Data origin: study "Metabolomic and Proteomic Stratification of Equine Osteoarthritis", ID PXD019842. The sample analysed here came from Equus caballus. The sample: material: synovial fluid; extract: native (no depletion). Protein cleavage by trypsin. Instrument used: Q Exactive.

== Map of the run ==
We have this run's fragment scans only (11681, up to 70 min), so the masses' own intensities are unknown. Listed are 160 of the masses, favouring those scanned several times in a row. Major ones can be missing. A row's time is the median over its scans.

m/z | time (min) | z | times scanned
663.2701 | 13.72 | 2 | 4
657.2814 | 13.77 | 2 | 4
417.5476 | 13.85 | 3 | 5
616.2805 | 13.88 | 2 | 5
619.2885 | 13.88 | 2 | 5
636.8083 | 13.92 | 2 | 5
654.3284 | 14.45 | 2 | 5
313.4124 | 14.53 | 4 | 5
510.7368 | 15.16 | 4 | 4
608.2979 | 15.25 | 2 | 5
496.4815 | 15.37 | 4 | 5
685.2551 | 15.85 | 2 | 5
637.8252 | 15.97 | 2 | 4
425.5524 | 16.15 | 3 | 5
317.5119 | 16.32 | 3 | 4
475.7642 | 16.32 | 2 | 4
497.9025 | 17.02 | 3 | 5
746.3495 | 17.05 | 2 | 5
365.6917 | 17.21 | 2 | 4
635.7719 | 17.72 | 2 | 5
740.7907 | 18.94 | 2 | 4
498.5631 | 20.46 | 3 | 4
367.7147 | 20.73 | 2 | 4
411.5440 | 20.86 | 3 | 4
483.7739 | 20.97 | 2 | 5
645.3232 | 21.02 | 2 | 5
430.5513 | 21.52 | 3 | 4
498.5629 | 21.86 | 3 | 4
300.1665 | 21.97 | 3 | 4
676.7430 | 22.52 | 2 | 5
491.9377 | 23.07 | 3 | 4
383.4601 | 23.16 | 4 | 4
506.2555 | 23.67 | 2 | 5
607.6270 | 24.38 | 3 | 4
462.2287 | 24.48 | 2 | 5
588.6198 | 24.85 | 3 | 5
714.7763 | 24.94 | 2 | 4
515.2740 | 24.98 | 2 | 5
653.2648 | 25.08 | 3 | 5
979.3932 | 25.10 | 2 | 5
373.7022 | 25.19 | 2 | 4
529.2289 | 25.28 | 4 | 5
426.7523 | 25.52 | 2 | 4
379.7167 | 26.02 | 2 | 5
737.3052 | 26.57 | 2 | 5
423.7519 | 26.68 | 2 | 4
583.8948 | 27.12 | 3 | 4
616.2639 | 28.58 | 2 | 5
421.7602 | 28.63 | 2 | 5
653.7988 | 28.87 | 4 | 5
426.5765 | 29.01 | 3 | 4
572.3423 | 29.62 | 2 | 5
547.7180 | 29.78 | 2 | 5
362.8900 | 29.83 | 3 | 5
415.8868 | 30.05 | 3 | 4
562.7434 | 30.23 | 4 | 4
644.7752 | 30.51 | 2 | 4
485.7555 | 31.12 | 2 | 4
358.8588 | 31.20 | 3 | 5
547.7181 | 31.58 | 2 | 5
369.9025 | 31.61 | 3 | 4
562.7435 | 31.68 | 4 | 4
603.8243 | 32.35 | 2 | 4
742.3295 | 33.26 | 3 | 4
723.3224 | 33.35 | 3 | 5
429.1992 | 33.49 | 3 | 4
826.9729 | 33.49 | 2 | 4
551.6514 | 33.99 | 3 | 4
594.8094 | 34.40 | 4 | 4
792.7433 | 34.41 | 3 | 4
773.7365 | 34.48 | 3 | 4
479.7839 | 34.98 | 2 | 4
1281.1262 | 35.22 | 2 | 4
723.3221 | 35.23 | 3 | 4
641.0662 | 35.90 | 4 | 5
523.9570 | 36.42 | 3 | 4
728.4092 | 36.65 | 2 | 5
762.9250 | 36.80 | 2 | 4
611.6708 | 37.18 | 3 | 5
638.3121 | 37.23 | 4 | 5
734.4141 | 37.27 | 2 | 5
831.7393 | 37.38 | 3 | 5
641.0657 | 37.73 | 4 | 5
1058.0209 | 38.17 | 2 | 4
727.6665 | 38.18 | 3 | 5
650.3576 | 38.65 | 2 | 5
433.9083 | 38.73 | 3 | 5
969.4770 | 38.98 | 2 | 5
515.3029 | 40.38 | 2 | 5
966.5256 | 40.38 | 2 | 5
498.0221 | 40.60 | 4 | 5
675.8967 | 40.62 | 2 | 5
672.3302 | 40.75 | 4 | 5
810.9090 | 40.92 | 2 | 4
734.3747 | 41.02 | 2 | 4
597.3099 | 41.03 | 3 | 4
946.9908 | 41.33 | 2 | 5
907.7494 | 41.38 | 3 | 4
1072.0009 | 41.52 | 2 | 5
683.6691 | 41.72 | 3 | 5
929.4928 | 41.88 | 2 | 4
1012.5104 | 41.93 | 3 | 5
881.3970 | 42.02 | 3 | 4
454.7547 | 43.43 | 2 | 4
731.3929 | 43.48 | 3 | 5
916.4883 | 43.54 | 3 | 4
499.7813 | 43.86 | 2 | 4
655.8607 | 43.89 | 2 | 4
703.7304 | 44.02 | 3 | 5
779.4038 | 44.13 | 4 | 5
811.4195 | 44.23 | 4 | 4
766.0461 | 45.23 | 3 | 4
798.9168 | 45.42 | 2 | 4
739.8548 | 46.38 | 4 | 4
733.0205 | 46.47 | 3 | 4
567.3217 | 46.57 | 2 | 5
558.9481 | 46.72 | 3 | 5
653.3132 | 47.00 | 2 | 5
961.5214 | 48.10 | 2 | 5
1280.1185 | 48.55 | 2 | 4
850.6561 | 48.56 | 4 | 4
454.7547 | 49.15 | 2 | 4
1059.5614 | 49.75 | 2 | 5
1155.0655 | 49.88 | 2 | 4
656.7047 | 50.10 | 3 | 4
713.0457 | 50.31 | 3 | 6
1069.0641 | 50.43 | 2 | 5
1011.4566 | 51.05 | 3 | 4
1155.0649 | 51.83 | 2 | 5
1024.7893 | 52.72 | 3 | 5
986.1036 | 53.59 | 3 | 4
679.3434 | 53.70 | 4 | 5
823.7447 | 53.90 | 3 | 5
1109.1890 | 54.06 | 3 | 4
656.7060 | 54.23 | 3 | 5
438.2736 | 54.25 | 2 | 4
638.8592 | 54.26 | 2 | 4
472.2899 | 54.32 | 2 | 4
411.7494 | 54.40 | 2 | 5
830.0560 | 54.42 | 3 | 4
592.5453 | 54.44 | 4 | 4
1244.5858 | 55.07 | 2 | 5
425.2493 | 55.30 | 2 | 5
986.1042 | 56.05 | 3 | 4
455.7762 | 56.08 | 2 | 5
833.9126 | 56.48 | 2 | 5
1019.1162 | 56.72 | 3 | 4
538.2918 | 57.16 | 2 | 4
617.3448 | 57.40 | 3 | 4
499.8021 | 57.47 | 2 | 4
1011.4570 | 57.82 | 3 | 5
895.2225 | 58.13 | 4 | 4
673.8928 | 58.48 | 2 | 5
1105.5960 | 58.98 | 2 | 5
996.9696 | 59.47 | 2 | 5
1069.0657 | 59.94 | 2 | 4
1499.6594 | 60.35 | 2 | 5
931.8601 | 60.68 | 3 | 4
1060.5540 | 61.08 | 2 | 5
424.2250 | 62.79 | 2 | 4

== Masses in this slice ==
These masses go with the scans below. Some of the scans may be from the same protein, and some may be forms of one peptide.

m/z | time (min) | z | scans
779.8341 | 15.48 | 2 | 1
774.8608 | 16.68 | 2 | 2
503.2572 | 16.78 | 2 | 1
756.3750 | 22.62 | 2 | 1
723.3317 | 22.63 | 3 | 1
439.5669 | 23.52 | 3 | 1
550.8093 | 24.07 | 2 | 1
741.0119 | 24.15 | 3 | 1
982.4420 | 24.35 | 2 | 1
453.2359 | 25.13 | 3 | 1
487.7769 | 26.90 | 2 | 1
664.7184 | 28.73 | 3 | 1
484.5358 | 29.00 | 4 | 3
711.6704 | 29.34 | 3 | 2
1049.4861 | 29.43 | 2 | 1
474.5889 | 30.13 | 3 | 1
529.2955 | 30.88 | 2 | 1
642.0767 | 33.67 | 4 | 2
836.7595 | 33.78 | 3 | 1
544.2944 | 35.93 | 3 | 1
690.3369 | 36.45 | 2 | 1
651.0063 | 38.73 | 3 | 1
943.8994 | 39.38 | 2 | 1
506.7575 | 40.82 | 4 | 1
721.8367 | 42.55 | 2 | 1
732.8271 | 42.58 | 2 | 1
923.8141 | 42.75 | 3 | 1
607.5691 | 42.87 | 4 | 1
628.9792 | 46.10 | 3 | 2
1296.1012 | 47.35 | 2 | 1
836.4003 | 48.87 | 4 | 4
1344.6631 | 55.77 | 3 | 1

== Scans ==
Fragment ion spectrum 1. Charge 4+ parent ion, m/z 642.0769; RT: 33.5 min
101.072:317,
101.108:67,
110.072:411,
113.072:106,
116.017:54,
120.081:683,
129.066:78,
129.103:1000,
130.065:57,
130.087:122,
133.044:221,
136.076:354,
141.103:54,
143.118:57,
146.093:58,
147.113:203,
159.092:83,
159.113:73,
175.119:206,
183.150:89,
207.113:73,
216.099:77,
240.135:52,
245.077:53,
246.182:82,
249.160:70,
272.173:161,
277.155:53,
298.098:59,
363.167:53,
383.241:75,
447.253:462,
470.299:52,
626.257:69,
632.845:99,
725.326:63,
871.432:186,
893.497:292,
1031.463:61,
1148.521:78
ID: KSVDEYKDC[+57.0215]YLASIPSH[+57.0215]AVVAR (prob. 35%)
Labelled peaks:
a1	101.108
imm H	110.072
imm C(cam)	133.044
imm Y	136.076
y1	175.119
y8^2	447.253
y8	893.497

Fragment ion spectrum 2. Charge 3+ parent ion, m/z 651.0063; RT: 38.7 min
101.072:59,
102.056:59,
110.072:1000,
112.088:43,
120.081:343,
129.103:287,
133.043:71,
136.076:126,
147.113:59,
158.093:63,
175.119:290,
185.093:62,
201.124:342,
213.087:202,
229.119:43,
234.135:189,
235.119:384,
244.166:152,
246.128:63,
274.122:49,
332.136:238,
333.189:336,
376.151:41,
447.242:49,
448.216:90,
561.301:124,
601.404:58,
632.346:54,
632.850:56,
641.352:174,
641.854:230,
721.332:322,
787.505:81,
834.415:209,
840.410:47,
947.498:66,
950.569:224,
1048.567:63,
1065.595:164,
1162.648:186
ID: N[+0.9840]LKKEDFQLLC[+57.0215]LDGTR (prob. 90%)
Labelled peaks:
imm Q	101.072
imm E	102.056
imm R-NH3	112.088
imm F	120.081
imm C(cam)	133.043
y1-NH3	158.093
y1	175.119
a2	201.124
b2	229.119
y3	333.189
y4	448.216
y5	561.301
y6	721.332
y7	834.415
y8	947.498

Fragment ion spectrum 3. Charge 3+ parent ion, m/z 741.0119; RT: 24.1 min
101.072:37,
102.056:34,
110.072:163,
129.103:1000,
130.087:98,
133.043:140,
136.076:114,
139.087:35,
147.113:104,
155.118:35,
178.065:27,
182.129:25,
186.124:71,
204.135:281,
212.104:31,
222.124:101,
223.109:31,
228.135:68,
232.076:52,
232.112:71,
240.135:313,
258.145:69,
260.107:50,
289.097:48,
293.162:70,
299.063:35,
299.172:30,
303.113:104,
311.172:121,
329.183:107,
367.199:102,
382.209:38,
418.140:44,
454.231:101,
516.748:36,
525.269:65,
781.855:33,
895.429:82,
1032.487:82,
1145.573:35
ID: EKAAC[+57.0215]VC[+57.0215]QELHNQQASYGK (prob. 99%)
Labelled peaks:
imm Q	101.072
a1	102.056
imm H	110.072
y1-H2O	129.103
y1-NH3	130.087
imm C(cam)	133.043
imm Y	136.076
y1	147.113
y2-H2O	186.124
y2	204.135
internal AC[+57.0215]	232.076
internal C[+57.0215]V-CO	232.112
b2-H2O	240.135
b2	258.145
internal C[+57.0215]V	260.107
internal C[+57.0215]Q	289.097
internal AAC[+57.0215]	303.113
b3-H2O	311.172
b3	329.183
y3	367.199
b4-H2O	382.209
internal C[+57.0215]QE	418.140
y4	454.231
y9^2	516.748
y5	525.269
y13^2	781.855
y8	895.429
y9	1032.487
y10	1145.573

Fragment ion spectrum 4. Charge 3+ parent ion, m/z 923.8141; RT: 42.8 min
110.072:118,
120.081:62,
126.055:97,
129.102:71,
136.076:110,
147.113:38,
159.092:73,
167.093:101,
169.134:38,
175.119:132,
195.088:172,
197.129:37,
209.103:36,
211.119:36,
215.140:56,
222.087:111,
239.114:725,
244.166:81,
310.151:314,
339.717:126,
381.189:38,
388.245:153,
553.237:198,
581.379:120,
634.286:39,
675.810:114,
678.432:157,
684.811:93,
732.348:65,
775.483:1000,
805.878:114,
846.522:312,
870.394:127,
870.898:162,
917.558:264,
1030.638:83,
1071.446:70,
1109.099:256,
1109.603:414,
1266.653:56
ID: no peptide assigned

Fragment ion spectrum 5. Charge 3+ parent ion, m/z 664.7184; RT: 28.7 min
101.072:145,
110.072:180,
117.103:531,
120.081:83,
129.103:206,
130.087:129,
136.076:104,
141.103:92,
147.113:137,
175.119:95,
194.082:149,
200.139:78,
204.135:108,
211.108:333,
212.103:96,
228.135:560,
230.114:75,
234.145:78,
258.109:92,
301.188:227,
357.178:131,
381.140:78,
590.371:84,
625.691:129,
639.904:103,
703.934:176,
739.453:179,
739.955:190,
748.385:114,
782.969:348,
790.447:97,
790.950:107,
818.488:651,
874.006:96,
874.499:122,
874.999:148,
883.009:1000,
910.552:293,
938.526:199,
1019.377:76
ID: no peptide assigned

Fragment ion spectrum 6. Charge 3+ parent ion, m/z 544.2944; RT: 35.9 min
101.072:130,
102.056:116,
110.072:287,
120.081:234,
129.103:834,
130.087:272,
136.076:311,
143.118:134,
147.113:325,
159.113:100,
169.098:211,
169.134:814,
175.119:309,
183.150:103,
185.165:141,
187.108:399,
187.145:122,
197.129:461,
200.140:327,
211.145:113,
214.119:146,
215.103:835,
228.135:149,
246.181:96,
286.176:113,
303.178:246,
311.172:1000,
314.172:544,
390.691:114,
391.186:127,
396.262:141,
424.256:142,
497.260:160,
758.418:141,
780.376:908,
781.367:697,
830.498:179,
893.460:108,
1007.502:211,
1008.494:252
ID: VDVLPVNLPGEHGQR isolated at M+1 (prob. 50%); VDVLPVN[+0.9840]LPGEHGQR (prob. 35%)
The extra dalton could be deamidation or an isotope peak.
Labelled peaks for the leading candidate:
imm Q	101.072
imm E	102.056
imm H	110.072
y1	175.119
a2	187.108
b2	215.103
a3	286.176
y2	303.178
internal PVN	311.172
b3	314.172
y7^2	390.691
internal LPVN	424.256
y4	497.260
y7	780.376
y8	893.460
y9	1007.502

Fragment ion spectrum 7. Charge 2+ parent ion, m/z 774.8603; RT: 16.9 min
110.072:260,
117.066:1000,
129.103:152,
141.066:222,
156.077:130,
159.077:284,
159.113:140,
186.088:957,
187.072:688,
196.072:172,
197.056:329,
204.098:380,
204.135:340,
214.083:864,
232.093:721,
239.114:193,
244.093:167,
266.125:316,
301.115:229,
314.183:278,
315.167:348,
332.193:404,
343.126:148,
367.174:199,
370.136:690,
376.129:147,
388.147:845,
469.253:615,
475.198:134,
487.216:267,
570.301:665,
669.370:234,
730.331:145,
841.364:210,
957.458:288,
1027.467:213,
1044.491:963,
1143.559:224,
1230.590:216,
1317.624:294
ID: [+57.0215]-SSSSVSC[+57.0215]QVTHQGK (prob. 65%)
Labelled peaks:
imm H	110.072
a1	117.066
y1-H2O	129.103
internal QG	186.088
a2	204.098
y2	204.135
b2-H2O	214.083
b2	232.093
internal TH	239.114
internal HQ	266.125
b3-H2O	301.115
y3-H2O	314.183
y3-NH3	315.167
y3	332.193
internal THQ	367.174
internal SC[+57.0215]Q	376.129
b4-H2O	388.147
y4	469.253
internal VSC[+57.0215]Q	475.198
b5-H2O	487.216
y5	570.301
y6	669.370
y8	957.458
y9-NH3	1027.467
y9	1044.491
y10	1143.559
y11	1230.590
y12	1317.624

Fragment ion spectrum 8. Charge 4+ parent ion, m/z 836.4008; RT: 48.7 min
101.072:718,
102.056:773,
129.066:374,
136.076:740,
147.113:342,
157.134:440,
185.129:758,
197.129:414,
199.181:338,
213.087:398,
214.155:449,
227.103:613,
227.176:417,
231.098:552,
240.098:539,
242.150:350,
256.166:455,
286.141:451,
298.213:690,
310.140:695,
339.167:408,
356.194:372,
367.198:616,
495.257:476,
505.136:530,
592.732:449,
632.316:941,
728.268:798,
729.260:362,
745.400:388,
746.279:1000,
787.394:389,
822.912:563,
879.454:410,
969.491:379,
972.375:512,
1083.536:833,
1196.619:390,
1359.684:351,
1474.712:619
ID: QLNC[+57.0215]DDPETEQAALLAVDYINSHIHQGYK (prob. 99%)
Labelled peaks:
a1	101.072
imm E	102.056
imm Y	136.076
y1	147.113
internal AL-CO	157.134
internal AL	185.129
internal LL-CO	199.181
internal DP	213.087
a2	214.155
internal PE	227.103
internal LL	227.176
internal ET	231.098
b2	242.150
internal AAL	256.166
internal AVD	286.141
internal ALL	298.213
b3-NH3	339.167
b3	356.194
y3	367.198
y4	495.257
internal NC[+57.0215]DD	505.136
y5	632.316
b6-H2O	728.268
b6-NH3	729.260
y6	745.400
b6	746.279
y13^2	787.394
y14^2	822.912
y15^2	879.454
y8	969.491
b8	972.375
y9	1083.536
y10	1196.619
y11	1359.684
y12	1474.712

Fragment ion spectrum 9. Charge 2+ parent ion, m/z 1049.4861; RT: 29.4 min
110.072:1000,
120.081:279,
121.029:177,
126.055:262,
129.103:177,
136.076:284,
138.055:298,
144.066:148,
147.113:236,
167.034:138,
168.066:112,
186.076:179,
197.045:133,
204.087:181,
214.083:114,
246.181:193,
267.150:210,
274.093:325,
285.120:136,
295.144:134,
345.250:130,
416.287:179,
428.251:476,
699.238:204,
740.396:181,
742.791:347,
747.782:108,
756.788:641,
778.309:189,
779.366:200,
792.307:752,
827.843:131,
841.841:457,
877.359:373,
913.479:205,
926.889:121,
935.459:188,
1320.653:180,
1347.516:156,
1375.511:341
ID: SGSAC[+57.0215]VDTPEEGYHAVAVVK plus a sodium ion in place of a proton (+21.982 Da), site not determined (prob. 40%)
Labelled peaks:
imm H	110.072
y1-H2O	129.103
imm Y	136.076
y1	147.113
b3-H2O	214.083
y2	246.181
b4-H2O	285.120
y3	345.250
y4	416.287
b7	699.238
b14-H2O^2	747.782
b14^2	756.788
b15^2	792.307
b16^2	841.841
b17^2	877.359
b18^2	926.889
a13	1347.516
b13	1375.511

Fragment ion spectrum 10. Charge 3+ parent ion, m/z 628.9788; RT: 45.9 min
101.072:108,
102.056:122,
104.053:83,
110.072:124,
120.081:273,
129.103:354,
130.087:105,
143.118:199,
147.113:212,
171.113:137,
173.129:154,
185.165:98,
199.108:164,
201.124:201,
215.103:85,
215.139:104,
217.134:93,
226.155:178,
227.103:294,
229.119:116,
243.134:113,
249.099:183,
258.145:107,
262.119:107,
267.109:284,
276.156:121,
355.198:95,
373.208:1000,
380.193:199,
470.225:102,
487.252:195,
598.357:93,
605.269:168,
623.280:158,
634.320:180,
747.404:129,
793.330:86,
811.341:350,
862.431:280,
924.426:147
ID: EHLQDMGLVDLFNPEK (prob. 99%)
Labelled peaks:
imm Q	101.072
a1	102.056
imm M	104.053
imm H	110.072
imm F	120.081
y1-H2O	129.103
y1-NH3	130.087
internal GL-CO	143.118
y1	147.113
internal GL	171.113
internal PE-CO	199.108
internal DL-CO	201.124
internal VD	215.103
internal PE	227.103
internal DL	229.119
b2-H2O	249.099
y2-H2O	258.145
internal FN	262.119
b2	267.109
y2	276.156
y3-H2O	355.198
y3	373.208
b3	380.193
y4-NH3	470.225
y4	487.252
b5-H2O	605.269
b5	623.280
y5	634.320
y6	747.404
b7-H2O	793.330
b7	811.341
y7	862.431
b8	924.426

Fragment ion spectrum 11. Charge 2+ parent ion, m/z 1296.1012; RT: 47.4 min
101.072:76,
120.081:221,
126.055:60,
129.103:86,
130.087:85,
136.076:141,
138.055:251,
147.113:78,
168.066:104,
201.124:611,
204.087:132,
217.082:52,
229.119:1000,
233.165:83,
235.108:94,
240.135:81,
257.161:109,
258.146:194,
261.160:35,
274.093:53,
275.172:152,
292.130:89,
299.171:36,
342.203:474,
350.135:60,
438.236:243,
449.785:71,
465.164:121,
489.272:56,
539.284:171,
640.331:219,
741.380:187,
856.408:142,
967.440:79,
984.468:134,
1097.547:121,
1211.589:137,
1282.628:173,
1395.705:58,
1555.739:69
ID: DLLFSDDTEC[+57.0215]LANLQDTTTYQK (prob. 99%)
Labelled peaks:
imm Q	101.072
imm F	120.081
y1-H2O	129.103
y1-NH3	130.087
imm Y	136.076
y1	147.113
a2	201.124
internal DT	217.082
b2	229.119
internal LF-CO	233.165
internal FS	235.108
y2-H2O	257.161
y2-NH3	258.146
internal LF	261.160
y2	275.172
internal YQ	292.130
internal LAN	299.171
b3	342.203
internal FSD	350.135
y3	438.236
internal FSDD	465.164
b4	489.272
y4	539.284
y5	640.331
y6	741.380
y7	856.408
y8-NH3	967.440
y8	984.468
y9	1097.547
y10	1211.589
y11	1282.628
y12	1395.705
y13	1555.739

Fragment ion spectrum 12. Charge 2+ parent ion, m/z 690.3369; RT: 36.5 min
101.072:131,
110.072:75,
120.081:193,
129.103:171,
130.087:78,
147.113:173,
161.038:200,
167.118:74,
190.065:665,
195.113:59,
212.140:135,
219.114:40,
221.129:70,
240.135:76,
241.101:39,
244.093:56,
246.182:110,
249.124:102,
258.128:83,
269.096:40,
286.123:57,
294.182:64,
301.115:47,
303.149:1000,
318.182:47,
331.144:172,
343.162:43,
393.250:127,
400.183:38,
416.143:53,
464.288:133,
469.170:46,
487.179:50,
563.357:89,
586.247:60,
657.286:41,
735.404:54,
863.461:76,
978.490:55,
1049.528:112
ID: C[+57.0215]LENGAGDVAFVK (prob. 99%)
Labelled peaks:
imm F	120.081
y1-H2O	129.103
y1-NH3	130.087
y1	147.113
internal AGD	244.093
y2	246.182
internal ENG	301.115
internal VAF	318.182
internal AGDV	343.162
y3	393.250
y4	464.288
y5	563.357
y7	735.404
y9	863.461

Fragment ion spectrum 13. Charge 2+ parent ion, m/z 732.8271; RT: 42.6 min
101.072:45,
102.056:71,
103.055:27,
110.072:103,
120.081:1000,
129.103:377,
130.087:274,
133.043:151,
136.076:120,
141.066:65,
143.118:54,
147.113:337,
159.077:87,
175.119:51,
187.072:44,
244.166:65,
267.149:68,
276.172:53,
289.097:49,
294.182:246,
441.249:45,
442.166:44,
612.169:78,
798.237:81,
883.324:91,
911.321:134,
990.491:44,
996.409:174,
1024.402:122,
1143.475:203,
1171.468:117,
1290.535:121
ID: GEC[+57.0215]QDEGILFFK + a sodium ion in place of a proton (+21.982 Da) (site open) (prob. 90%)
Labelled peaks:
imm Q	101.072
imm E	102.056
imm F	120.081
y1-H2O	129.103
y1-NH3	130.087
imm C(cam)	133.043
y1	147.113
a2	159.077
b2	187.072
y2-H2O	276.172
internal C[+57.0215]Q	289.097
y2	294.182
y3	441.249
b5	612.169
b7	798.237
a8	883.324
b8	911.321
y8	990.491
a9	996.409
b9	1024.402
a10	1143.475
b10	1171.468

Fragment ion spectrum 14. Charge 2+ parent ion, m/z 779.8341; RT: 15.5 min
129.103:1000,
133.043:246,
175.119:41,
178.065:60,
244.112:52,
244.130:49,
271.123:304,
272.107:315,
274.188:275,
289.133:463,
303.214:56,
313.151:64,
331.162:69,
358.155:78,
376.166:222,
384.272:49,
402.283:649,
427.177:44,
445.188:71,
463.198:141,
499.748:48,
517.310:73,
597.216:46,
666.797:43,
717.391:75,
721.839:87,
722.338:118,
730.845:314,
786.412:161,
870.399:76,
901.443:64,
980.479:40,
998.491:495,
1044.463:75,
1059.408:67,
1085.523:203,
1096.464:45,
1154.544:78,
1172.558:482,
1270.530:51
ID: C[+57.0215]KSSPDS[+79.9663]AEDVRK (prob. 98%)
Labelled peaks:
y1-H2O	129.103
a1	133.043
b2-H2O	271.123
b2-NH3	272.107
b2	289.133
y2	303.214
b3-H2O	358.155
b3	376.166
y3-H2O	384.272
y3	402.283
b4-H2O	445.188
b4	463.198
y9-H3PO4^2	499.748
y4	517.310
y6	717.391
p-H3PO4^2	730.845
y7-H3PO4	786.412
y8-H3PO4	901.443
y9-H3PO4	998.491
b10-H3PO4	1059.408
y10-H3PO4	1085.523
y9	1096.464
y11-H3PO4	1172.558
y11	1270.530

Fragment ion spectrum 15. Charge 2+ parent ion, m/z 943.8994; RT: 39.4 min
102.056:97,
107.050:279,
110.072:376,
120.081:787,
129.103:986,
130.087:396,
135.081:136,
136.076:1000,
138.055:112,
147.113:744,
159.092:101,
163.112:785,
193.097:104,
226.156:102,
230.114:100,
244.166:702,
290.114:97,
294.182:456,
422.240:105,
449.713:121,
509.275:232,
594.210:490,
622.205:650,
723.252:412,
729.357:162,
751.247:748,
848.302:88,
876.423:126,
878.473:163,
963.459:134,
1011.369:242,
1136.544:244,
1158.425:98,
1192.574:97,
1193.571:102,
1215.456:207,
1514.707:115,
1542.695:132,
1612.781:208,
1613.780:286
ID: C[+57.0215]AC[+57.0215]SSQGPYFGYSGAFK (prob. 75%)
Labelled peaks:
imm F	120.081
y1-H2O	129.103
y1-NH3	130.087
imm Y	136.076
y1	147.113
y2	294.182
y4	422.240
y5	509.275
a7	723.252
y7	729.357
b7	751.247
b8	848.302
y8	876.423
b9	1011.369
y10	1136.544
b10	1158.425
y11	1193.571
b11	1215.456

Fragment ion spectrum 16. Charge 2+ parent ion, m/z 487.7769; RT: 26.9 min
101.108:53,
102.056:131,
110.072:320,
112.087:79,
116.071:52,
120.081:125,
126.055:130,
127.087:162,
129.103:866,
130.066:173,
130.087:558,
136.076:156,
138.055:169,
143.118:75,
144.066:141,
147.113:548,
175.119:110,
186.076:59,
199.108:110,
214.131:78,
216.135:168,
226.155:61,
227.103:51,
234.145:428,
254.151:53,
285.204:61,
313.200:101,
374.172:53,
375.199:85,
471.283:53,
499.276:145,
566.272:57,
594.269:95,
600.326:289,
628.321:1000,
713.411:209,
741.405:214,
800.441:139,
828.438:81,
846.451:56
ID: [+57.0215]-RVWELSK (prob. 85%)
Labelled peaks:
imm K	101.108
imm E	102.056
imm R-NH3	112.087
y1-H2O	129.103
y1-NH3	130.087
y1	147.113
b1	214.131
y2-H2O	216.135
y2	234.145
a2	285.204
b2	313.200
a3	471.283
b3	499.276
a4	600.326
b4	628.321
a5	713.411
b5	741.405
a6	800.441
b6	828.438

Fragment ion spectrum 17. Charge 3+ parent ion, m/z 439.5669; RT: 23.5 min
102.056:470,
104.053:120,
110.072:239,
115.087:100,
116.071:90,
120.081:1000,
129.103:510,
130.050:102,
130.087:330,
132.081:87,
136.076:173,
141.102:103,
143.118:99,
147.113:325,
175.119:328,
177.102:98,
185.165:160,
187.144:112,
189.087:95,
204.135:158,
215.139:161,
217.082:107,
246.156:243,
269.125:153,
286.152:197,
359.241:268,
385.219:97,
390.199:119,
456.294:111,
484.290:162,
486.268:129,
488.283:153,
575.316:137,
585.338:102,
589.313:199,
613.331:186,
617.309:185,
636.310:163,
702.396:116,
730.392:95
ID: ERVVEESELAR (prob. 99%)
Labelled peaks:
a1	102.056
y1	175.119
y2	246.156
b2-NH3	269.125
b2	286.152
y3	359.241
b3	385.219
a4	456.294
b4	484.290
y4	488.283
y5	575.316
a5	585.338
b5	613.331

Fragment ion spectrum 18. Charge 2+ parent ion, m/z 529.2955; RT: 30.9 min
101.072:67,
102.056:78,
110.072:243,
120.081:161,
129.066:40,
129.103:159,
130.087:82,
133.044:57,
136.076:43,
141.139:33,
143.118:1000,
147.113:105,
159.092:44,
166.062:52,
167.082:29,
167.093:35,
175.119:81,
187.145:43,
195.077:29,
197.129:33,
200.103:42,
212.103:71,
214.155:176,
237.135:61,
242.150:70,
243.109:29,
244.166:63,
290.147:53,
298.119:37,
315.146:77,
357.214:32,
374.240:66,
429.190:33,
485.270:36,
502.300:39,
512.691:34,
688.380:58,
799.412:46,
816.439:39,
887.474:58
ID: [+57.0215]-IAQWQNLK (prob. 90%)
Labelled peaks:
imm Q	101.072
y1-H2O	129.103
y1-NH3	130.087
a1	143.118
y1	147.113
imm W	159.092
internal AQ	200.103
a2	214.155
b2	242.150
internal QN	243.109
internal QW	315.146
y3-NH3	357.214
y3	374.240
internal WQN	429.190
y4-NH3	485.270
y4	502.300
y5	688.380
y6-NH3	799.412
y6	816.439
y7	887.474

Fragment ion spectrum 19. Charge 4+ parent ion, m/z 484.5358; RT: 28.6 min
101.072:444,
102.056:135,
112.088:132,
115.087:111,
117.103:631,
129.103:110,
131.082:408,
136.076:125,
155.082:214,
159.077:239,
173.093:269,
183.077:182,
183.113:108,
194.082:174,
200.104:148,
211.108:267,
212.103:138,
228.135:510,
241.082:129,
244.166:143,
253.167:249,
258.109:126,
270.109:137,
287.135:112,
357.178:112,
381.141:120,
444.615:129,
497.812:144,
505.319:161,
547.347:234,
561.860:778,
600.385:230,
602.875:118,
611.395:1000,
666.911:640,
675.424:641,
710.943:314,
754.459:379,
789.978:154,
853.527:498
ID: VQEASAQVLRPGVSLRPK (prob. 99%)
Labelled peaks:
imm Q	101.072
imm E	102.056
imm R-NH3	112.088
y1-H2O	129.103
internal AS-CO	131.082
internal PG	155.082
internal AS	159.077
internal AQ	200.104
b2-NH3	211.108
b2	228.135
y2	244.166
internal QE	258.109
internal SAQ	287.135
b3	357.178
y9^2	505.319
y10^2	561.860
y5	600.385
y11-NH3^2	602.875
y11^2	611.395
y12-NH3^2	666.911
y12^2	675.424
y13^2	710.943
y14^2	754.459
y15^2	789.978
y8	853.527

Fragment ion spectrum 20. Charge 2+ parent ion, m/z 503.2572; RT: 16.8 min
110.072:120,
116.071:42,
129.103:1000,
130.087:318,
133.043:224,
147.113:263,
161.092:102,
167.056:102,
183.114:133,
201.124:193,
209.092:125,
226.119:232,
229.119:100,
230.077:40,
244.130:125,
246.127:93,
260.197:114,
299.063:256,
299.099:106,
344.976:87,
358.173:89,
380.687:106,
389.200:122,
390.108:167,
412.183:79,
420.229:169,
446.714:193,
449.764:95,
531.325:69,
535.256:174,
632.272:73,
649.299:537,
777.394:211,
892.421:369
ID: IDKNDC[+57.0215]LK (prob. 99%)
Labelled peaks:
y1-H2O	129.103
y1-NH3	130.087
imm C(cam)	133.043
y1	147.113
a2	201.124
b2	229.119
internal ND	230.077
internal DK	244.130
y2	260.197
internal DKN	358.173
y6-NH3^2	380.687
y6^2	389.200
internal NDC[+57.0215]	390.108
y3	420.229
y7^2	446.714
y4	535.256
y5-NH3	632.272
y5	649.299
y6	777.394
y7	892.421

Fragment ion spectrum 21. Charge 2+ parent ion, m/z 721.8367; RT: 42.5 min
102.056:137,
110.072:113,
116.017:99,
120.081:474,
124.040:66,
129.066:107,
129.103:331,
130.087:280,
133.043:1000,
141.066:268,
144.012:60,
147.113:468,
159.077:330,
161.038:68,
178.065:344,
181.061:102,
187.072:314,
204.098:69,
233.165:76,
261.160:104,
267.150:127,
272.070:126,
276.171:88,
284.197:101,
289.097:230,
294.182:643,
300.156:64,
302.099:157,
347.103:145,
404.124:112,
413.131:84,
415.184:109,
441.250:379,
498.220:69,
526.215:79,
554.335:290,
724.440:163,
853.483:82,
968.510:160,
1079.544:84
Compared with scan 13, this peptide measures about 21.98 Da lighter. The peaks in common include that scan's b2, y1, y2 and y3. Shifted by that mass: scan 13's y8 to 968.510.
ID: GEC[+57.0215]QDEGILFFK (prob. 99%)
Labelled peaks:
imm E	102.056
imm F	120.081
y1-H2O	129.103
y1-NH3	130.087
imm C(cam)	133.043
y1	147.113
a2	159.077
b2	187.072
internal LF-CO	233.165
internal LF	261.160
y2-H2O	276.171
internal GIL	284.197
internal C[+57.0215]Q	289.097
y2	294.182
internal EGI	300.156
internal DEG	302.099
b3	347.103
internal C[+57.0215]QD	404.124
internal DEGI	415.184
y3	441.250
y4	554.335
y6	724.440
y7	853.483
y8	968.510
y9-NH3	1079.544

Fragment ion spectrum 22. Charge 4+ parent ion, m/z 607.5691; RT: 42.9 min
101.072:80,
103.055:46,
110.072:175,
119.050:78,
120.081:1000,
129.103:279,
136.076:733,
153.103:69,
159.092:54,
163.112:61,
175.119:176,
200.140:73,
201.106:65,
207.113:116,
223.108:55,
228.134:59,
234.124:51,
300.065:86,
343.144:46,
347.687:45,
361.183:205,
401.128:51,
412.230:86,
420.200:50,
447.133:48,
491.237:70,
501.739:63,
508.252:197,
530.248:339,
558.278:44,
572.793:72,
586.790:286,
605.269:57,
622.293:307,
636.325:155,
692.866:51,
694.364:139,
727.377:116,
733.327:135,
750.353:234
ID: AQH[+57.0215]RHWADLVLSYVGPQHAGK (prob. 15%); AQHRH[+57.0215]WADLVLSYVGPQHAGK (prob. 15%)
Positional isomers that this scan does not fully resolve.
Labelled peaks for the leading candidate:
imm Q	101.072
imm H	110.072
y1-H2O	129.103
imm Y	136.076
imm W	159.092
y7^2	347.687
y4	412.230
internal GPQH	420.200
internal PQHAG	491.237
b8^2	530.248
b9^2	586.790
b10^2	636.325
b11^2	692.866
y7	694.364
b12-H2O^2	727.377

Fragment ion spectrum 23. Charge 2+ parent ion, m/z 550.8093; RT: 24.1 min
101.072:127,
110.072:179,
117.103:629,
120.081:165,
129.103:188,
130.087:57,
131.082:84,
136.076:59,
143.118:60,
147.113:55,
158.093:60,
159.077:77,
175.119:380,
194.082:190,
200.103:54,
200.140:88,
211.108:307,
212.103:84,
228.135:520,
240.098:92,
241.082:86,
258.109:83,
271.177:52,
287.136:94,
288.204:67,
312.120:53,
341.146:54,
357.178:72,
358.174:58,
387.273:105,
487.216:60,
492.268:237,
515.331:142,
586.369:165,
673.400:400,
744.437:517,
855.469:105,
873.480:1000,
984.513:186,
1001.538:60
ID: VQEASAQVLR (prob. 99%)
Labelled peaks:
imm Q	101.072
internal AS-CO	131.082
y1-NH3	158.093
internal AS	159.077
y1	175.119
internal AQ	200.103
a2	200.140
b2-NH3	211.108
b2	228.135
internal QE-H2O	240.098
internal QE	258.109
y2-NH3	271.177
internal SAQ	287.136
y2	288.204
b3	357.178
internal ASAQ	358.174
y3	387.273
y9-H2O^2	492.268
y4	515.331
y5	586.369
y6	673.400
y7	744.437
y8-H2O	855.469
y8	873.480
y9-NH3	984.513
y9	1001.538

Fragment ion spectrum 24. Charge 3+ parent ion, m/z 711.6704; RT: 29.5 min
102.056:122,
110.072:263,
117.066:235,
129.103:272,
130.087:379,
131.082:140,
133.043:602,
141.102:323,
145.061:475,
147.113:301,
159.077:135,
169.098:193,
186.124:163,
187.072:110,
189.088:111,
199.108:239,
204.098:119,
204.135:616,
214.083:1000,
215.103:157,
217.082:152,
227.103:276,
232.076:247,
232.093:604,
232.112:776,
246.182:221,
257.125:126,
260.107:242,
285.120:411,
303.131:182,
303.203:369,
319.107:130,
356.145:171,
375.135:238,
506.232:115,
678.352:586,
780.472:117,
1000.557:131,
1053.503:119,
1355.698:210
ID: SGSAC[+57.0215]VDTPEEGYH[+57.0215]AVAVVK (prob. 35%)
Labelled peaks:
imm E	102.056
imm H	110.072
a2	117.066
y1-H2O	129.103
y1-NH3	130.087
internal SA-CO	131.082
imm C(cam)	133.043
b2	145.061
y1	147.113
internal SA	159.077
internal EG	187.072
internal DT-CO	189.088
internal TP	199.108
a3	204.098
b3-H2O	214.083
internal VD	215.103
internal DT	217.082
internal PE	227.103
internal AC[+57.0215]	232.076
b3	232.093
internal C[+57.0215]V-CO	232.112
y2	246.182
internal C[+57.0215]V	260.107
b4-H2O	285.120
b4	303.131
internal SAC[+57.0215]	319.107
internal PEE	356.145
internal C[+57.0215]VD	375.135
y12^2	678.352
y7	780.472
y9	1000.557
y12	1355.698

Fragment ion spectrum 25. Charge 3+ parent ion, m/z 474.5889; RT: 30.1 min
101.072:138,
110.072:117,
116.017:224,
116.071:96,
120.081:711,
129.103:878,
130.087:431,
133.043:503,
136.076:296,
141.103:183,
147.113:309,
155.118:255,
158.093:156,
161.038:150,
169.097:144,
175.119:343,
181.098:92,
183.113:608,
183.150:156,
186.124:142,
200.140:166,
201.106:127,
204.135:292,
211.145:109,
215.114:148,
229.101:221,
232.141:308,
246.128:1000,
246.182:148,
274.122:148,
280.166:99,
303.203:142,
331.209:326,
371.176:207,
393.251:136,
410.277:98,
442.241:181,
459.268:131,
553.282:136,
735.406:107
ID: C[+57.0215]LVEK[+57.0215]GDVAFVK (prob. 20%); C[+57.0215]LVE[+57.0215]KGDVAFVK (prob. 15%)
Positional isomers that this scan does not fully resolve.
Labelled peaks for the leading candidate:
imm F	120.081
y1-H2O	129.103
y1-NH3	130.087
a1	133.043
y1	147.113
a2	246.128
y2	246.182
b2	274.122
y3	393.251
y7	735.406

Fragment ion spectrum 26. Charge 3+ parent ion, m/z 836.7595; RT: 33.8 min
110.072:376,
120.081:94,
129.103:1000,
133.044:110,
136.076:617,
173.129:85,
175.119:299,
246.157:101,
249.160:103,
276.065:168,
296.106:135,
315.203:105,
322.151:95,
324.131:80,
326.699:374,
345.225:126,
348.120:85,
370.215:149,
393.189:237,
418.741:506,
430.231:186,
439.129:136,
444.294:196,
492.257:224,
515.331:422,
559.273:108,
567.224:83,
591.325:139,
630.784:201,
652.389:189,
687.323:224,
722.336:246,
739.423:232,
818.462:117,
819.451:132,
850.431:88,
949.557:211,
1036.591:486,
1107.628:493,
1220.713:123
ID: KSVDEYKDC[+57.0215]YLASIPSHAVVAR (prob. 99%)
Labelled peaks:
imm H	110.072
imm C(cam)	133.044
imm Y	136.076
y1	175.119
y2	246.157
internal DC[+57.0215]	276.065
b3	315.203
internal PSH	322.151
y6^2	326.699
y3	345.225
y7^2	370.215
internal PSHA	393.189
y8^2	418.741
b4	430.231
internal DC[+57.0215]Y	439.129
y4	444.294
internal PSHAV	492.257
y5	515.331
b5	559.273
internal YKDC[+57.0215]	567.224
internal PSHAVV	591.325
y6	652.389
b6	722.336
y7	739.423
y8-H2O	818.462
y8-NH3	819.451
b7	850.431
y9	949.557
y10	1036.591
y11	1107.628
y12	1220.713

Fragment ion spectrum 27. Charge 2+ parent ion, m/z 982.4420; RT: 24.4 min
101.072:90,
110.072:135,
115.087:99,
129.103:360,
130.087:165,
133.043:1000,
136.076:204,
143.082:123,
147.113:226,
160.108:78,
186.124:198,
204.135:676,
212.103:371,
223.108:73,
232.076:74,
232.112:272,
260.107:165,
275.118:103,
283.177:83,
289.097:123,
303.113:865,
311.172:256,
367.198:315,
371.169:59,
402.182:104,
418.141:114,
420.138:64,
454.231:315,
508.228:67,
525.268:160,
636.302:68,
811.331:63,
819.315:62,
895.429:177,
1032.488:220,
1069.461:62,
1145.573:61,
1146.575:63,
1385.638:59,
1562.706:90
Compared with scan 3, this peptide measures about 257.14 Da lighter. The peaks in common include that scan's y1, y2, y3, y4, y5, y8, y9 and y10.
ID: AAC[+57.0215]VC[+57.0215]QELHNQQASYGK (prob. 99%)
Labelled peaks:
imm Q	101.072
imm H	110.072
a2	115.087
y1-H2O	129.103
y1-NH3	130.087
imm C(cam)	133.043
imm Y	136.076
b2	143.082
y1	147.113
y2-H2O	186.124
y2	204.135
internal AC[+57.0215]	232.076
internal C[+57.0215]V-CO	232.112
internal C[+57.0215]V	260.107
a3	275.118
internal C[+57.0215]Q	289.097
b3	303.113
y3	367.198
internal NQQ	371.169
b4	402.182
internal C[+57.0215]QE	418.141
internal C[+57.0215]VC[+57.0215]	420.138
y4	454.231
internal HNQQ	508.228
y5	525.268
y6-NH3	636.302
b7	819.315
y8	895.429
y9	1032.488
b9	1069.461
y10	1145.573
y10 13C	1146.575
y12-NH3	1385.638
y13	1562.706

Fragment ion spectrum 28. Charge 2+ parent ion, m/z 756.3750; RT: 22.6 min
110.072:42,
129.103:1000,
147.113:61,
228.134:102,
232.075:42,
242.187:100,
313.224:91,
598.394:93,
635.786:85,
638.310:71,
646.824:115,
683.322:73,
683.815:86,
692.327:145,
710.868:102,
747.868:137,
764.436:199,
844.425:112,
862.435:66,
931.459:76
ID: KLVQDIQEEMEK with a sodium ion in place of a proton (+21.982 Da) (unlocalised) (prob. 40%)
Labelled peaks:
y1-H2O	129.103
y1	147.113
b2	242.187
y10^2	635.786
b11^2	683.322
y11-NH3^2	683.815
y11^2	692.327
p-NH3^2	747.868

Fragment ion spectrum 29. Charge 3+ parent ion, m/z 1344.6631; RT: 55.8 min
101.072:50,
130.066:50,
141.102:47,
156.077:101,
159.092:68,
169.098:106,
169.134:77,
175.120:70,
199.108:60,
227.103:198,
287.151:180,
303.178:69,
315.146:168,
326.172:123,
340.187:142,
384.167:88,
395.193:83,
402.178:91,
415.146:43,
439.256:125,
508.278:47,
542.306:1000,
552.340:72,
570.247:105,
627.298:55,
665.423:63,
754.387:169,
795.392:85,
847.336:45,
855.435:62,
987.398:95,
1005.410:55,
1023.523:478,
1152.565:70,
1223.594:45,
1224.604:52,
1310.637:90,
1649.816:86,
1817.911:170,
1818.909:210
ID: [+57.0215]-AWSWSGDSAPVELLLSDETLPAPELSAEPATPDPAAGAR (prob. 40%)
Labelled peaks:
a1	101.072
internal AP-CO	141.102
imm W	159.092
internal AP	169.098
y1	175.120
internal TP	199.108
internal PE	227.103
a2	287.151
y3	303.178
b2	315.146
internal PVE	326.172
internal PEL	340.187
b3-H2O	384.167
internal PAPE	395.193
b3	402.178
internal PVEL	439.256
internal PAPEL	508.278
y6	542.306
internal PVELL	552.340
b4-H2O	570.247
internal PELSAE	627.298
internal PVELLL	665.423
y8	754.387
b7	847.336
y9	855.435
b9-H2O	987.398
b9	1005.410
y11	1023.523
y12	1152.565
y13	1223.594
y13 13C	1224.604
y14	1310.637
y17	1649.816
y19	1817.911
y19 13C	1818.909

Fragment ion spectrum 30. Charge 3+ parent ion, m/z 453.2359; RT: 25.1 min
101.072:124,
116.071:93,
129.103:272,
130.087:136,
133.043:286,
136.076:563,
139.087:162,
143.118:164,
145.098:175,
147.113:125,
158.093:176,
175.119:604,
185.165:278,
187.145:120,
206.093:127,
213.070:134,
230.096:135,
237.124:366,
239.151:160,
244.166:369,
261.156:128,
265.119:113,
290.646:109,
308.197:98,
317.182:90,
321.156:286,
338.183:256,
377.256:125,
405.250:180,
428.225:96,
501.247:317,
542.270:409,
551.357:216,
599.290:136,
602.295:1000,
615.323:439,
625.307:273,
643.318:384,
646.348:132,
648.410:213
ID: VRDGNTLTYYR (prob. 99%)
Labelled peaks:
imm Y	136.076
y1-NH3	158.093
y1	175.119
internal TY-CO	237.124
b2-NH3	239.151
internal TY	265.119
y2-NH3	321.156
y2	338.183
b4	428.225
y3	501.247
b5	542.270
y4	602.295
a6	615.323
b6-H2O	625.307
b6	643.318

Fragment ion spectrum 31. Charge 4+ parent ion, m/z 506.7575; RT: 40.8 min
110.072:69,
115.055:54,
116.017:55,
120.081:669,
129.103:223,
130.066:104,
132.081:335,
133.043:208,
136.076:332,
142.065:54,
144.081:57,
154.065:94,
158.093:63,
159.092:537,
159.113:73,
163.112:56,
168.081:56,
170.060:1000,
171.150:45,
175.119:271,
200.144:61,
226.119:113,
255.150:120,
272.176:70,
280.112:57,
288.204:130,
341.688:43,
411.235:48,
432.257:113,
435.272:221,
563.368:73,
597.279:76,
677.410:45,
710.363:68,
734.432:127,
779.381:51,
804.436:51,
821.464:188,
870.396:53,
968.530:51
ID: WLNRYYC[+57.0215]FSGNKFLR (prob. 99%)
Labelled peaks:
imm F	120.081
imm C(cam)	133.043
imm Y	136.076
y1-NH3	158.093
imm W	159.092
y1	175.119
a2	272.176
y2	288.204
y7^2	411.235
y3	435.272
y4	563.368
internal NRYY	597.279
y5	677.410
y6	734.432
y7-NH3	804.436
y7	821.464
y8	968.530

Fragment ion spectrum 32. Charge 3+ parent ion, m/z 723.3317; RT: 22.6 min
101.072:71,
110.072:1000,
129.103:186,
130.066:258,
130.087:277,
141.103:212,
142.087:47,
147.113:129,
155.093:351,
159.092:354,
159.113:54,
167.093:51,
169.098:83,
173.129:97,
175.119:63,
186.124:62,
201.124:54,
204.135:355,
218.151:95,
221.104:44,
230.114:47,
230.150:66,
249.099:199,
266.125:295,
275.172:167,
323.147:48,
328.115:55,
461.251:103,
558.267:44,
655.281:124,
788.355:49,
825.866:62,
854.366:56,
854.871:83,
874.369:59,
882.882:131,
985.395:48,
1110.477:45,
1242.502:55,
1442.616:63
ID: HQTVEQNTDGRNPD[+57.0215]DWAK (prob. 15%); HQTVEQNTDGRNPDD[+57.0215]WAK (prob. 15%)
Positional isomers that this scan does not fully resolve.
Labelled peaks for the leading candidate:
imm Q	101.072
imm H	110.072
y1-H2O	129.103
y1-NH3	130.087
y1	147.113
imm W	159.092
y2-NH3	201.124
y2	218.151
internal QT	230.114
b2-NH3	249.099
b2	266.125
y9^2	558.267
y6	788.355
b15-NH3^2	874.369
b15^2	882.882
b10	1110.477

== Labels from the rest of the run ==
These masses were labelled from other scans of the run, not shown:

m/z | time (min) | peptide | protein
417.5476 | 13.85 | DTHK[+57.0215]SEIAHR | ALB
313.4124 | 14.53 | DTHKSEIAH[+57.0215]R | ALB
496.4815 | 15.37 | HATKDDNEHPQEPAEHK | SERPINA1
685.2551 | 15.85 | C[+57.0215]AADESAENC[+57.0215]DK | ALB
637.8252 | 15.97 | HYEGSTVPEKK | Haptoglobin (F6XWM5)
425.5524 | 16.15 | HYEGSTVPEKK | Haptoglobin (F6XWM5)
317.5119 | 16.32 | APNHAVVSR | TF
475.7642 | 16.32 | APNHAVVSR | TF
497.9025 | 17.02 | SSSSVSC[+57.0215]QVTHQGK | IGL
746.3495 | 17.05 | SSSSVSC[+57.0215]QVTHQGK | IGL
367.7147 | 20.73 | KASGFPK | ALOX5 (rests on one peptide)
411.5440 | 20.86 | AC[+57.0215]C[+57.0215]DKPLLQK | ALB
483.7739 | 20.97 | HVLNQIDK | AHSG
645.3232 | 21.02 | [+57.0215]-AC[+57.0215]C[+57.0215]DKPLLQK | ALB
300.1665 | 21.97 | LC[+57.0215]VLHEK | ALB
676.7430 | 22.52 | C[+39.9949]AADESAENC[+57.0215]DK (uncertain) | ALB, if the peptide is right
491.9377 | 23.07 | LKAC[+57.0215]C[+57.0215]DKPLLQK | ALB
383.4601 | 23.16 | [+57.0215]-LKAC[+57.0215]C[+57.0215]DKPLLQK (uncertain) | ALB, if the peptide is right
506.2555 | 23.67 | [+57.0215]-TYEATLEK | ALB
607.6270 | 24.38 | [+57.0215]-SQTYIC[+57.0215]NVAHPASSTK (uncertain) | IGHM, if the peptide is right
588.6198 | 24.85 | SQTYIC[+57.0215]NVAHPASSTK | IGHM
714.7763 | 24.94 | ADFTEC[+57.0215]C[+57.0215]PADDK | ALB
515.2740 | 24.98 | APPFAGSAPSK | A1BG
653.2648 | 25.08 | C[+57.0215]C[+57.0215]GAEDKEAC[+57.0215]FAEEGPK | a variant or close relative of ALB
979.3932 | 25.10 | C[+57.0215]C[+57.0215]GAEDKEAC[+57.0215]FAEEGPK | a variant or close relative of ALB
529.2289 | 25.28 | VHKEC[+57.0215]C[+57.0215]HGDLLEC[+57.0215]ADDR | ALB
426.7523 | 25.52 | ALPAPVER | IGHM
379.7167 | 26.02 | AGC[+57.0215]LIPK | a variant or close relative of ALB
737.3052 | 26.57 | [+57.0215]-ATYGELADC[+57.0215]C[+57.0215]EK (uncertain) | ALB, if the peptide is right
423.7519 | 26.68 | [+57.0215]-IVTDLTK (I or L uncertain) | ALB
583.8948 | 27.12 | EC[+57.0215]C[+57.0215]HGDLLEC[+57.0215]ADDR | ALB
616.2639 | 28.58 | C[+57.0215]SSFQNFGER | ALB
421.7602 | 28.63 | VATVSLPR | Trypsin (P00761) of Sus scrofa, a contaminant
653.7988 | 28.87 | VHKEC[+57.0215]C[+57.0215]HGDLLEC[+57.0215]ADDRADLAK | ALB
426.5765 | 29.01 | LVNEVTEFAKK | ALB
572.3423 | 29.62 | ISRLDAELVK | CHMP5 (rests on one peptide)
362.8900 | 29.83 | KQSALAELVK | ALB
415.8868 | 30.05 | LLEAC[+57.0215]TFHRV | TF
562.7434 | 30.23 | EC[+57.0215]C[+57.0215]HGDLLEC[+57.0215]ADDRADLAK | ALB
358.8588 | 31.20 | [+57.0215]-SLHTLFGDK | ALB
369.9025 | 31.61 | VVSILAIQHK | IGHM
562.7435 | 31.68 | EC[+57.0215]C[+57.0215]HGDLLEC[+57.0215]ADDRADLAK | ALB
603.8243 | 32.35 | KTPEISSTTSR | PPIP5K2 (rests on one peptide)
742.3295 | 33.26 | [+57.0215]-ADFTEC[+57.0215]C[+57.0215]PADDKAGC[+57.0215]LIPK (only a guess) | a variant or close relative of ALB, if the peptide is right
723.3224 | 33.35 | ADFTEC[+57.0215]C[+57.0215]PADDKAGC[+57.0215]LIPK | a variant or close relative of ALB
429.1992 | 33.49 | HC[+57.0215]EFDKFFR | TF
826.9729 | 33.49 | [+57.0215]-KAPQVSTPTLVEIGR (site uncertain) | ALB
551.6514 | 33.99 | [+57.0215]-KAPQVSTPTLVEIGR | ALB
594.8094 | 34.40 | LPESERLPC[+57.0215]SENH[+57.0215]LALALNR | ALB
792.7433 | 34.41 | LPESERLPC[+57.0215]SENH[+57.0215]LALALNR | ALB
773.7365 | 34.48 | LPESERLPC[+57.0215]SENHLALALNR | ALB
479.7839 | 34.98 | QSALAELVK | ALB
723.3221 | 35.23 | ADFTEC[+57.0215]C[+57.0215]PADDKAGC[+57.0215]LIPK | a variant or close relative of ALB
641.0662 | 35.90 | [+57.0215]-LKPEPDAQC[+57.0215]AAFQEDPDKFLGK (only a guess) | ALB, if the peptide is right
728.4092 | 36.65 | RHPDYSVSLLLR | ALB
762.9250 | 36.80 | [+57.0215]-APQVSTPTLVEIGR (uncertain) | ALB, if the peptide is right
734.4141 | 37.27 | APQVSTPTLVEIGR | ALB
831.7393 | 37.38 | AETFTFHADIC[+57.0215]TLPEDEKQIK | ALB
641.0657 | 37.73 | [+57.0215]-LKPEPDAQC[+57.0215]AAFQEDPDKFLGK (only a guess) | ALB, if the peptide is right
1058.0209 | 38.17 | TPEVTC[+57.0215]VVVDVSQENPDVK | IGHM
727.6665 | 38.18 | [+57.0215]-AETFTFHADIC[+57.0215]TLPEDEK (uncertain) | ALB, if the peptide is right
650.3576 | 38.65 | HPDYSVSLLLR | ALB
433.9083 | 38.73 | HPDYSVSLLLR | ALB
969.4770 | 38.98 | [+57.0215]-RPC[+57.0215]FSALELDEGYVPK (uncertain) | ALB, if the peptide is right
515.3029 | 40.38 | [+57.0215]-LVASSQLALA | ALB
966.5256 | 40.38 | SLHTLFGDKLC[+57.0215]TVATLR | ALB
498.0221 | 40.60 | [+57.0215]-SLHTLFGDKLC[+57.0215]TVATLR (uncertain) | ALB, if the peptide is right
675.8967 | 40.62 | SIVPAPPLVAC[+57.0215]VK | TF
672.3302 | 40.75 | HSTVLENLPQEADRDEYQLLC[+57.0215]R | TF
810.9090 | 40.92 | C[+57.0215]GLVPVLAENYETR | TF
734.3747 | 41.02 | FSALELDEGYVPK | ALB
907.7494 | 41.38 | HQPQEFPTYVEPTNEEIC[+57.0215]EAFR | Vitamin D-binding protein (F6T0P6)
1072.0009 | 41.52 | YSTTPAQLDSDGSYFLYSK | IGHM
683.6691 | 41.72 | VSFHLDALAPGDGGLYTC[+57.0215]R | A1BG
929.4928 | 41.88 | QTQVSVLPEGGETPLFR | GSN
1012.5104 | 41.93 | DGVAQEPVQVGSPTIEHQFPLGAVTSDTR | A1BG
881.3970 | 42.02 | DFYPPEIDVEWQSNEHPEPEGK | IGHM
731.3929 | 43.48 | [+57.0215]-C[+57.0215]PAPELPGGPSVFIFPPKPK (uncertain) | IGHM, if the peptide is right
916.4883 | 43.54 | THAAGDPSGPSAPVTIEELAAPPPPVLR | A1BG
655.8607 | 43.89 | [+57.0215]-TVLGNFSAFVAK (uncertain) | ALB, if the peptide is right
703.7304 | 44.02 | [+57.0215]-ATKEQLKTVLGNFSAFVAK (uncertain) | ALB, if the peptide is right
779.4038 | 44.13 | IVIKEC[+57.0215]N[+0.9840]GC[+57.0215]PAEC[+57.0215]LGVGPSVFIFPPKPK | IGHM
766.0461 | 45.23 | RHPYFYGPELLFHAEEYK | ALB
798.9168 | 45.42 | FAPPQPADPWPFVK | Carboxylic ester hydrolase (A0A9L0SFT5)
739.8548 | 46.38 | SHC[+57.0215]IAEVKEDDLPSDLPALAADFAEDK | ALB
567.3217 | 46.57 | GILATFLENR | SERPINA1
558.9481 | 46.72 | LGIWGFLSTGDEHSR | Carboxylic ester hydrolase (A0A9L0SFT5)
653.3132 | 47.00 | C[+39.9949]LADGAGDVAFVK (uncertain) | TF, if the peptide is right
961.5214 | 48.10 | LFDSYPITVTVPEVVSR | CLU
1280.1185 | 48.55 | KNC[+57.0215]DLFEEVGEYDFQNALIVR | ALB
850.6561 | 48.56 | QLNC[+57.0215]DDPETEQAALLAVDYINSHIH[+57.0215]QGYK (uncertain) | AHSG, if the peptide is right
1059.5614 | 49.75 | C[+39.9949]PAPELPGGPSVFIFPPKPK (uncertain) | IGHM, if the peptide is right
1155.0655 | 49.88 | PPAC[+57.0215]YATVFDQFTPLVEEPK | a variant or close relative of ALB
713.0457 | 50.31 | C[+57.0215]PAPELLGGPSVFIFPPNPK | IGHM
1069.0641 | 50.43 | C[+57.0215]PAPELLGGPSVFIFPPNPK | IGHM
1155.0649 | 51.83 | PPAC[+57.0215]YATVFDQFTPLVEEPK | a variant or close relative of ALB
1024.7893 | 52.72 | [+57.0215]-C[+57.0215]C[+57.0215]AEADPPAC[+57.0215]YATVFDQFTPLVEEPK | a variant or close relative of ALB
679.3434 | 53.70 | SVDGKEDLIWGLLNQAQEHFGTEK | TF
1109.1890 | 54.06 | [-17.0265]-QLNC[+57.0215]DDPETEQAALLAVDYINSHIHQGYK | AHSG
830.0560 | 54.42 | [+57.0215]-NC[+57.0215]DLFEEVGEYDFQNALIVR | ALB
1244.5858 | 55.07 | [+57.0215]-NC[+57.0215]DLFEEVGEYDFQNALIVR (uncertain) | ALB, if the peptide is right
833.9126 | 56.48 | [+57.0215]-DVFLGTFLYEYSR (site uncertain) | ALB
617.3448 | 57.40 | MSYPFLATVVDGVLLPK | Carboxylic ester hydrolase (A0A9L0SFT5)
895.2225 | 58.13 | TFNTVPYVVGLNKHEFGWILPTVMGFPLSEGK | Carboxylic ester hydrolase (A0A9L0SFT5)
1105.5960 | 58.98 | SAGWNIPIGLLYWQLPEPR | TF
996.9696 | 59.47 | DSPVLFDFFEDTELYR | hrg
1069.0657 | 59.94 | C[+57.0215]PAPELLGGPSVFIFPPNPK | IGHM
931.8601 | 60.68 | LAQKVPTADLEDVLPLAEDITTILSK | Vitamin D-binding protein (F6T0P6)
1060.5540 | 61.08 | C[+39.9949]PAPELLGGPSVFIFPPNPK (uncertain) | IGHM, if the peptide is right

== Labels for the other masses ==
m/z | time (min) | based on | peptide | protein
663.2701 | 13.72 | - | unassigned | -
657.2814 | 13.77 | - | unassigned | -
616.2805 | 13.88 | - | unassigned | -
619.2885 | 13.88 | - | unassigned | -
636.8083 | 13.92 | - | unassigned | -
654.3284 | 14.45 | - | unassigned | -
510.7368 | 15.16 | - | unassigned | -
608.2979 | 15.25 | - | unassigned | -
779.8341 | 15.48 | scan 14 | C[+57.0215]KSSPDS[+79.9663]AEDVRK | AHSG
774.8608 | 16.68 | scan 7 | [+57.0215]-SSSSVSC[+57.0215]QVTHQGK (uncertain) | IGL, if the peptide is right
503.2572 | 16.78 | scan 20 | IDKNDC[+57.0215]LK | C9
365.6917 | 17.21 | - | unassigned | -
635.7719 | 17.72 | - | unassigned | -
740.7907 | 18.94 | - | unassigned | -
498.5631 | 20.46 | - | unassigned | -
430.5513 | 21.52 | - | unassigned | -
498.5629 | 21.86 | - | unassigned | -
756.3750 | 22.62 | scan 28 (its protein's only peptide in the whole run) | KLVQDIQEEMEK, carrying a sodium ion in place of a proton (+21.982 Da) at an undetermined site (only a guess) | CCDC175, if the peptide is right (rests on one peptide)
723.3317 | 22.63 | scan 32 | HQTVEQNTDGRNPD[+57.0215]DWAK (only a guess) | TF, if the peptide is right
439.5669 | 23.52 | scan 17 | ERVVEESELAR | C9
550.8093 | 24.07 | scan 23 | VQEASAQVLR | A1BG
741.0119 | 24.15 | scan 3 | EKAAC[+57.0215]VC[+57.0215]QELHNQQASYGK | TF
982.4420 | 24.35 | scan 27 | AAC[+57.0215]VC[+57.0215]QELHNQQASYGK | TF
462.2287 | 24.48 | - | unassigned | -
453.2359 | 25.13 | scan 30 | VRDGNTLTYYR | C9
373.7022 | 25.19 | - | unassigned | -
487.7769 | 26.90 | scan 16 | [+57.0215]-RVWELSK | SERPINC1
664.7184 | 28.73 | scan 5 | unassigned | -
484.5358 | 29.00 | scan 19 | VQEASAQVLRPGVSLRPK | A1BG
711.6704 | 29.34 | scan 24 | SGSAC[+57.0215]VDTPEEGYH[+57.0215]AVAVVK (only a guess) | TF, if the peptide is right
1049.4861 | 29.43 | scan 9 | SGSAC[+57.0215]VDTPEEGYHAVAVVK plus a sodium ion in place of a proton (+21.982 Da), site not determined (only a guess) | TF, if the peptide is right
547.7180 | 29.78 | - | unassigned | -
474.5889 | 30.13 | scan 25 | C[+57.0215]LVEK[+57.0215]GDVAFVK (only a guess) | TF, if the peptide is right
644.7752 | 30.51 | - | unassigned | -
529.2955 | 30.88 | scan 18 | [+57.0215]-IAQWQNLK | A2M
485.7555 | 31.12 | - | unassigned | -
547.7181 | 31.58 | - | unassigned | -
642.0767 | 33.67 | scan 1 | KSVDEYKDC[+57.0215]YLASIPSH[+57.0215]AVVAR (only a guess) | TF, if the peptide is right
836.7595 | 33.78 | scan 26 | KSVDEYKDC[+57.0215]YLASIPSHAVVAR | TF
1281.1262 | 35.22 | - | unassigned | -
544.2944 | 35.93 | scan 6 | VDVLPVNLPGEHGQR isolated at M+1 (uncertain) | FN1
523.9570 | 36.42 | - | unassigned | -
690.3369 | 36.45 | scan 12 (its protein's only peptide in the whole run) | C[+57.0215]LENGAGDVAFVK | LTF (rests on one peptide)
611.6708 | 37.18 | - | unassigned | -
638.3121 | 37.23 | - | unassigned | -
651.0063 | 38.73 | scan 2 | N[+0.9840]LKKEDFQLLC[+57.0215]LDGTR | Transferrin (F6PKE1)
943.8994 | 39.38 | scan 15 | C[+57.0215]AC[+57.0215]SSQGPYFGYSGAFK (uncertain) | -
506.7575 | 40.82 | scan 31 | WLNRYYC[+57.0215]FSGNKFLR | HPX
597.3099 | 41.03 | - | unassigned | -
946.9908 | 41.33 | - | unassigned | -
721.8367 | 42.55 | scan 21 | GEC[+57.0215]QDEGILFFK | HPX
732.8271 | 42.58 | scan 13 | GEC[+57.0215]QDEGILFFK + a sodium ion in place of a proton (+21.982 Da) (site open) | HPX
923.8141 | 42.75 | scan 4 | unassigned | -
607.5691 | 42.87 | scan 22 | AQH[+57.0215]RHWADLVLSYVGPQHAGK (only a guess) | A1BG, if the peptide is right
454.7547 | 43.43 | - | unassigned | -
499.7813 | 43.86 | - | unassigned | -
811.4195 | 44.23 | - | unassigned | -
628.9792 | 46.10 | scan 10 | EHLQDMGLVDLFNPEK | SERPINC1
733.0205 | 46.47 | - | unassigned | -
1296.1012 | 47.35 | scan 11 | DLLFSDDTEC[+57.0215]LANLQDTTTYQK | Transferrin (F6PKE1)
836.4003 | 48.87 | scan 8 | QLNC[+57.0215]DDPETEQAALLAVDYINSHIHQGYK | AHSG
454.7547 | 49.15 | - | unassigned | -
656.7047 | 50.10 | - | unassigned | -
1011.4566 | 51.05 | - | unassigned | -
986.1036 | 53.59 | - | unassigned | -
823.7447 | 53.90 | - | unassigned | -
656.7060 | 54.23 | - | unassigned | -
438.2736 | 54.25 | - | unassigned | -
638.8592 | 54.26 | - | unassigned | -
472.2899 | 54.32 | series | probably an ethoxylated polymer, one of a series 44.026 Da apart in neutral mass | -
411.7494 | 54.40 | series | probably an ethoxylated polymer, one of a series 44.026 Da apart in neutral mass | -
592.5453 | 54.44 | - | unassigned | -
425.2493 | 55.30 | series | probably an ethoxylated polymer, one of a series 44.026 Da apart in neutral mass | -
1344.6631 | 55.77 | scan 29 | [+57.0215]-AWSWSGDSAPVELLLSDETLPAPELSAEPATPDPAAGAR (only a guess) | A1BG, if the peptide is right
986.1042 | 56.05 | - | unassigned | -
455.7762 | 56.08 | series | probably an ethoxylated polymer, one of a series 44.026 Da apart in neutral mass | -
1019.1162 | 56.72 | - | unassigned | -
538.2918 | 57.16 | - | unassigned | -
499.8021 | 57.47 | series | probably an ethoxylated polymer, one of a series 44.026 Da apart in neutral mass | -
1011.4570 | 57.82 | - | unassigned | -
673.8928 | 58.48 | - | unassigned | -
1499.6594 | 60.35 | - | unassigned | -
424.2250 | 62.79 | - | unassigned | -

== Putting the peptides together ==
- Scans 2 and 11: 2 peptides of Transferrin (TF, F6PKE1). These scans cover residues 531-546 and 605-626 of its 656 residues.
- Scans 3, 26 and 27: 3 peptides of Serotransferrin (TF, P27425). These scans cover residues 254-275 and 619-637 of its 706 residues. Scans 1, 9, 24, 25 and 32 may belong here too.
- Scans 8 and 14: 2 peptides of Alpha-2-HS-glycoprotein (AHSG, A0A5F5Q0V8). These scans cover residues 29-57 and 131-143 of its 363 residues.
- Scans 10 and 16: 2 peptides of Antithrombin-III (SERPINC1, A0A9L0S3J2). These scans cover residues 141-147 and 427-442 of its 524 residues.
- Scans 13, 21 and 31: 2 peptides of Hemopexin (HPX, F6X1I8). These scans cover residues 154-165 and 196-210 of its 462 residues.
- Scans 17, 20 and 30: 3 peptides of Complement component C9 (C9, P48770). These scans cover residues 144-154, 184-194 and 399-406 of its 547 residues.
- Scans 19 and 23: 2 peptides of Alpha-1-B glycoprotein (A1BG, F6VJR6). These scans cover residues 217-234 of its 506 residues. Scans 22 and 29 may belong here too.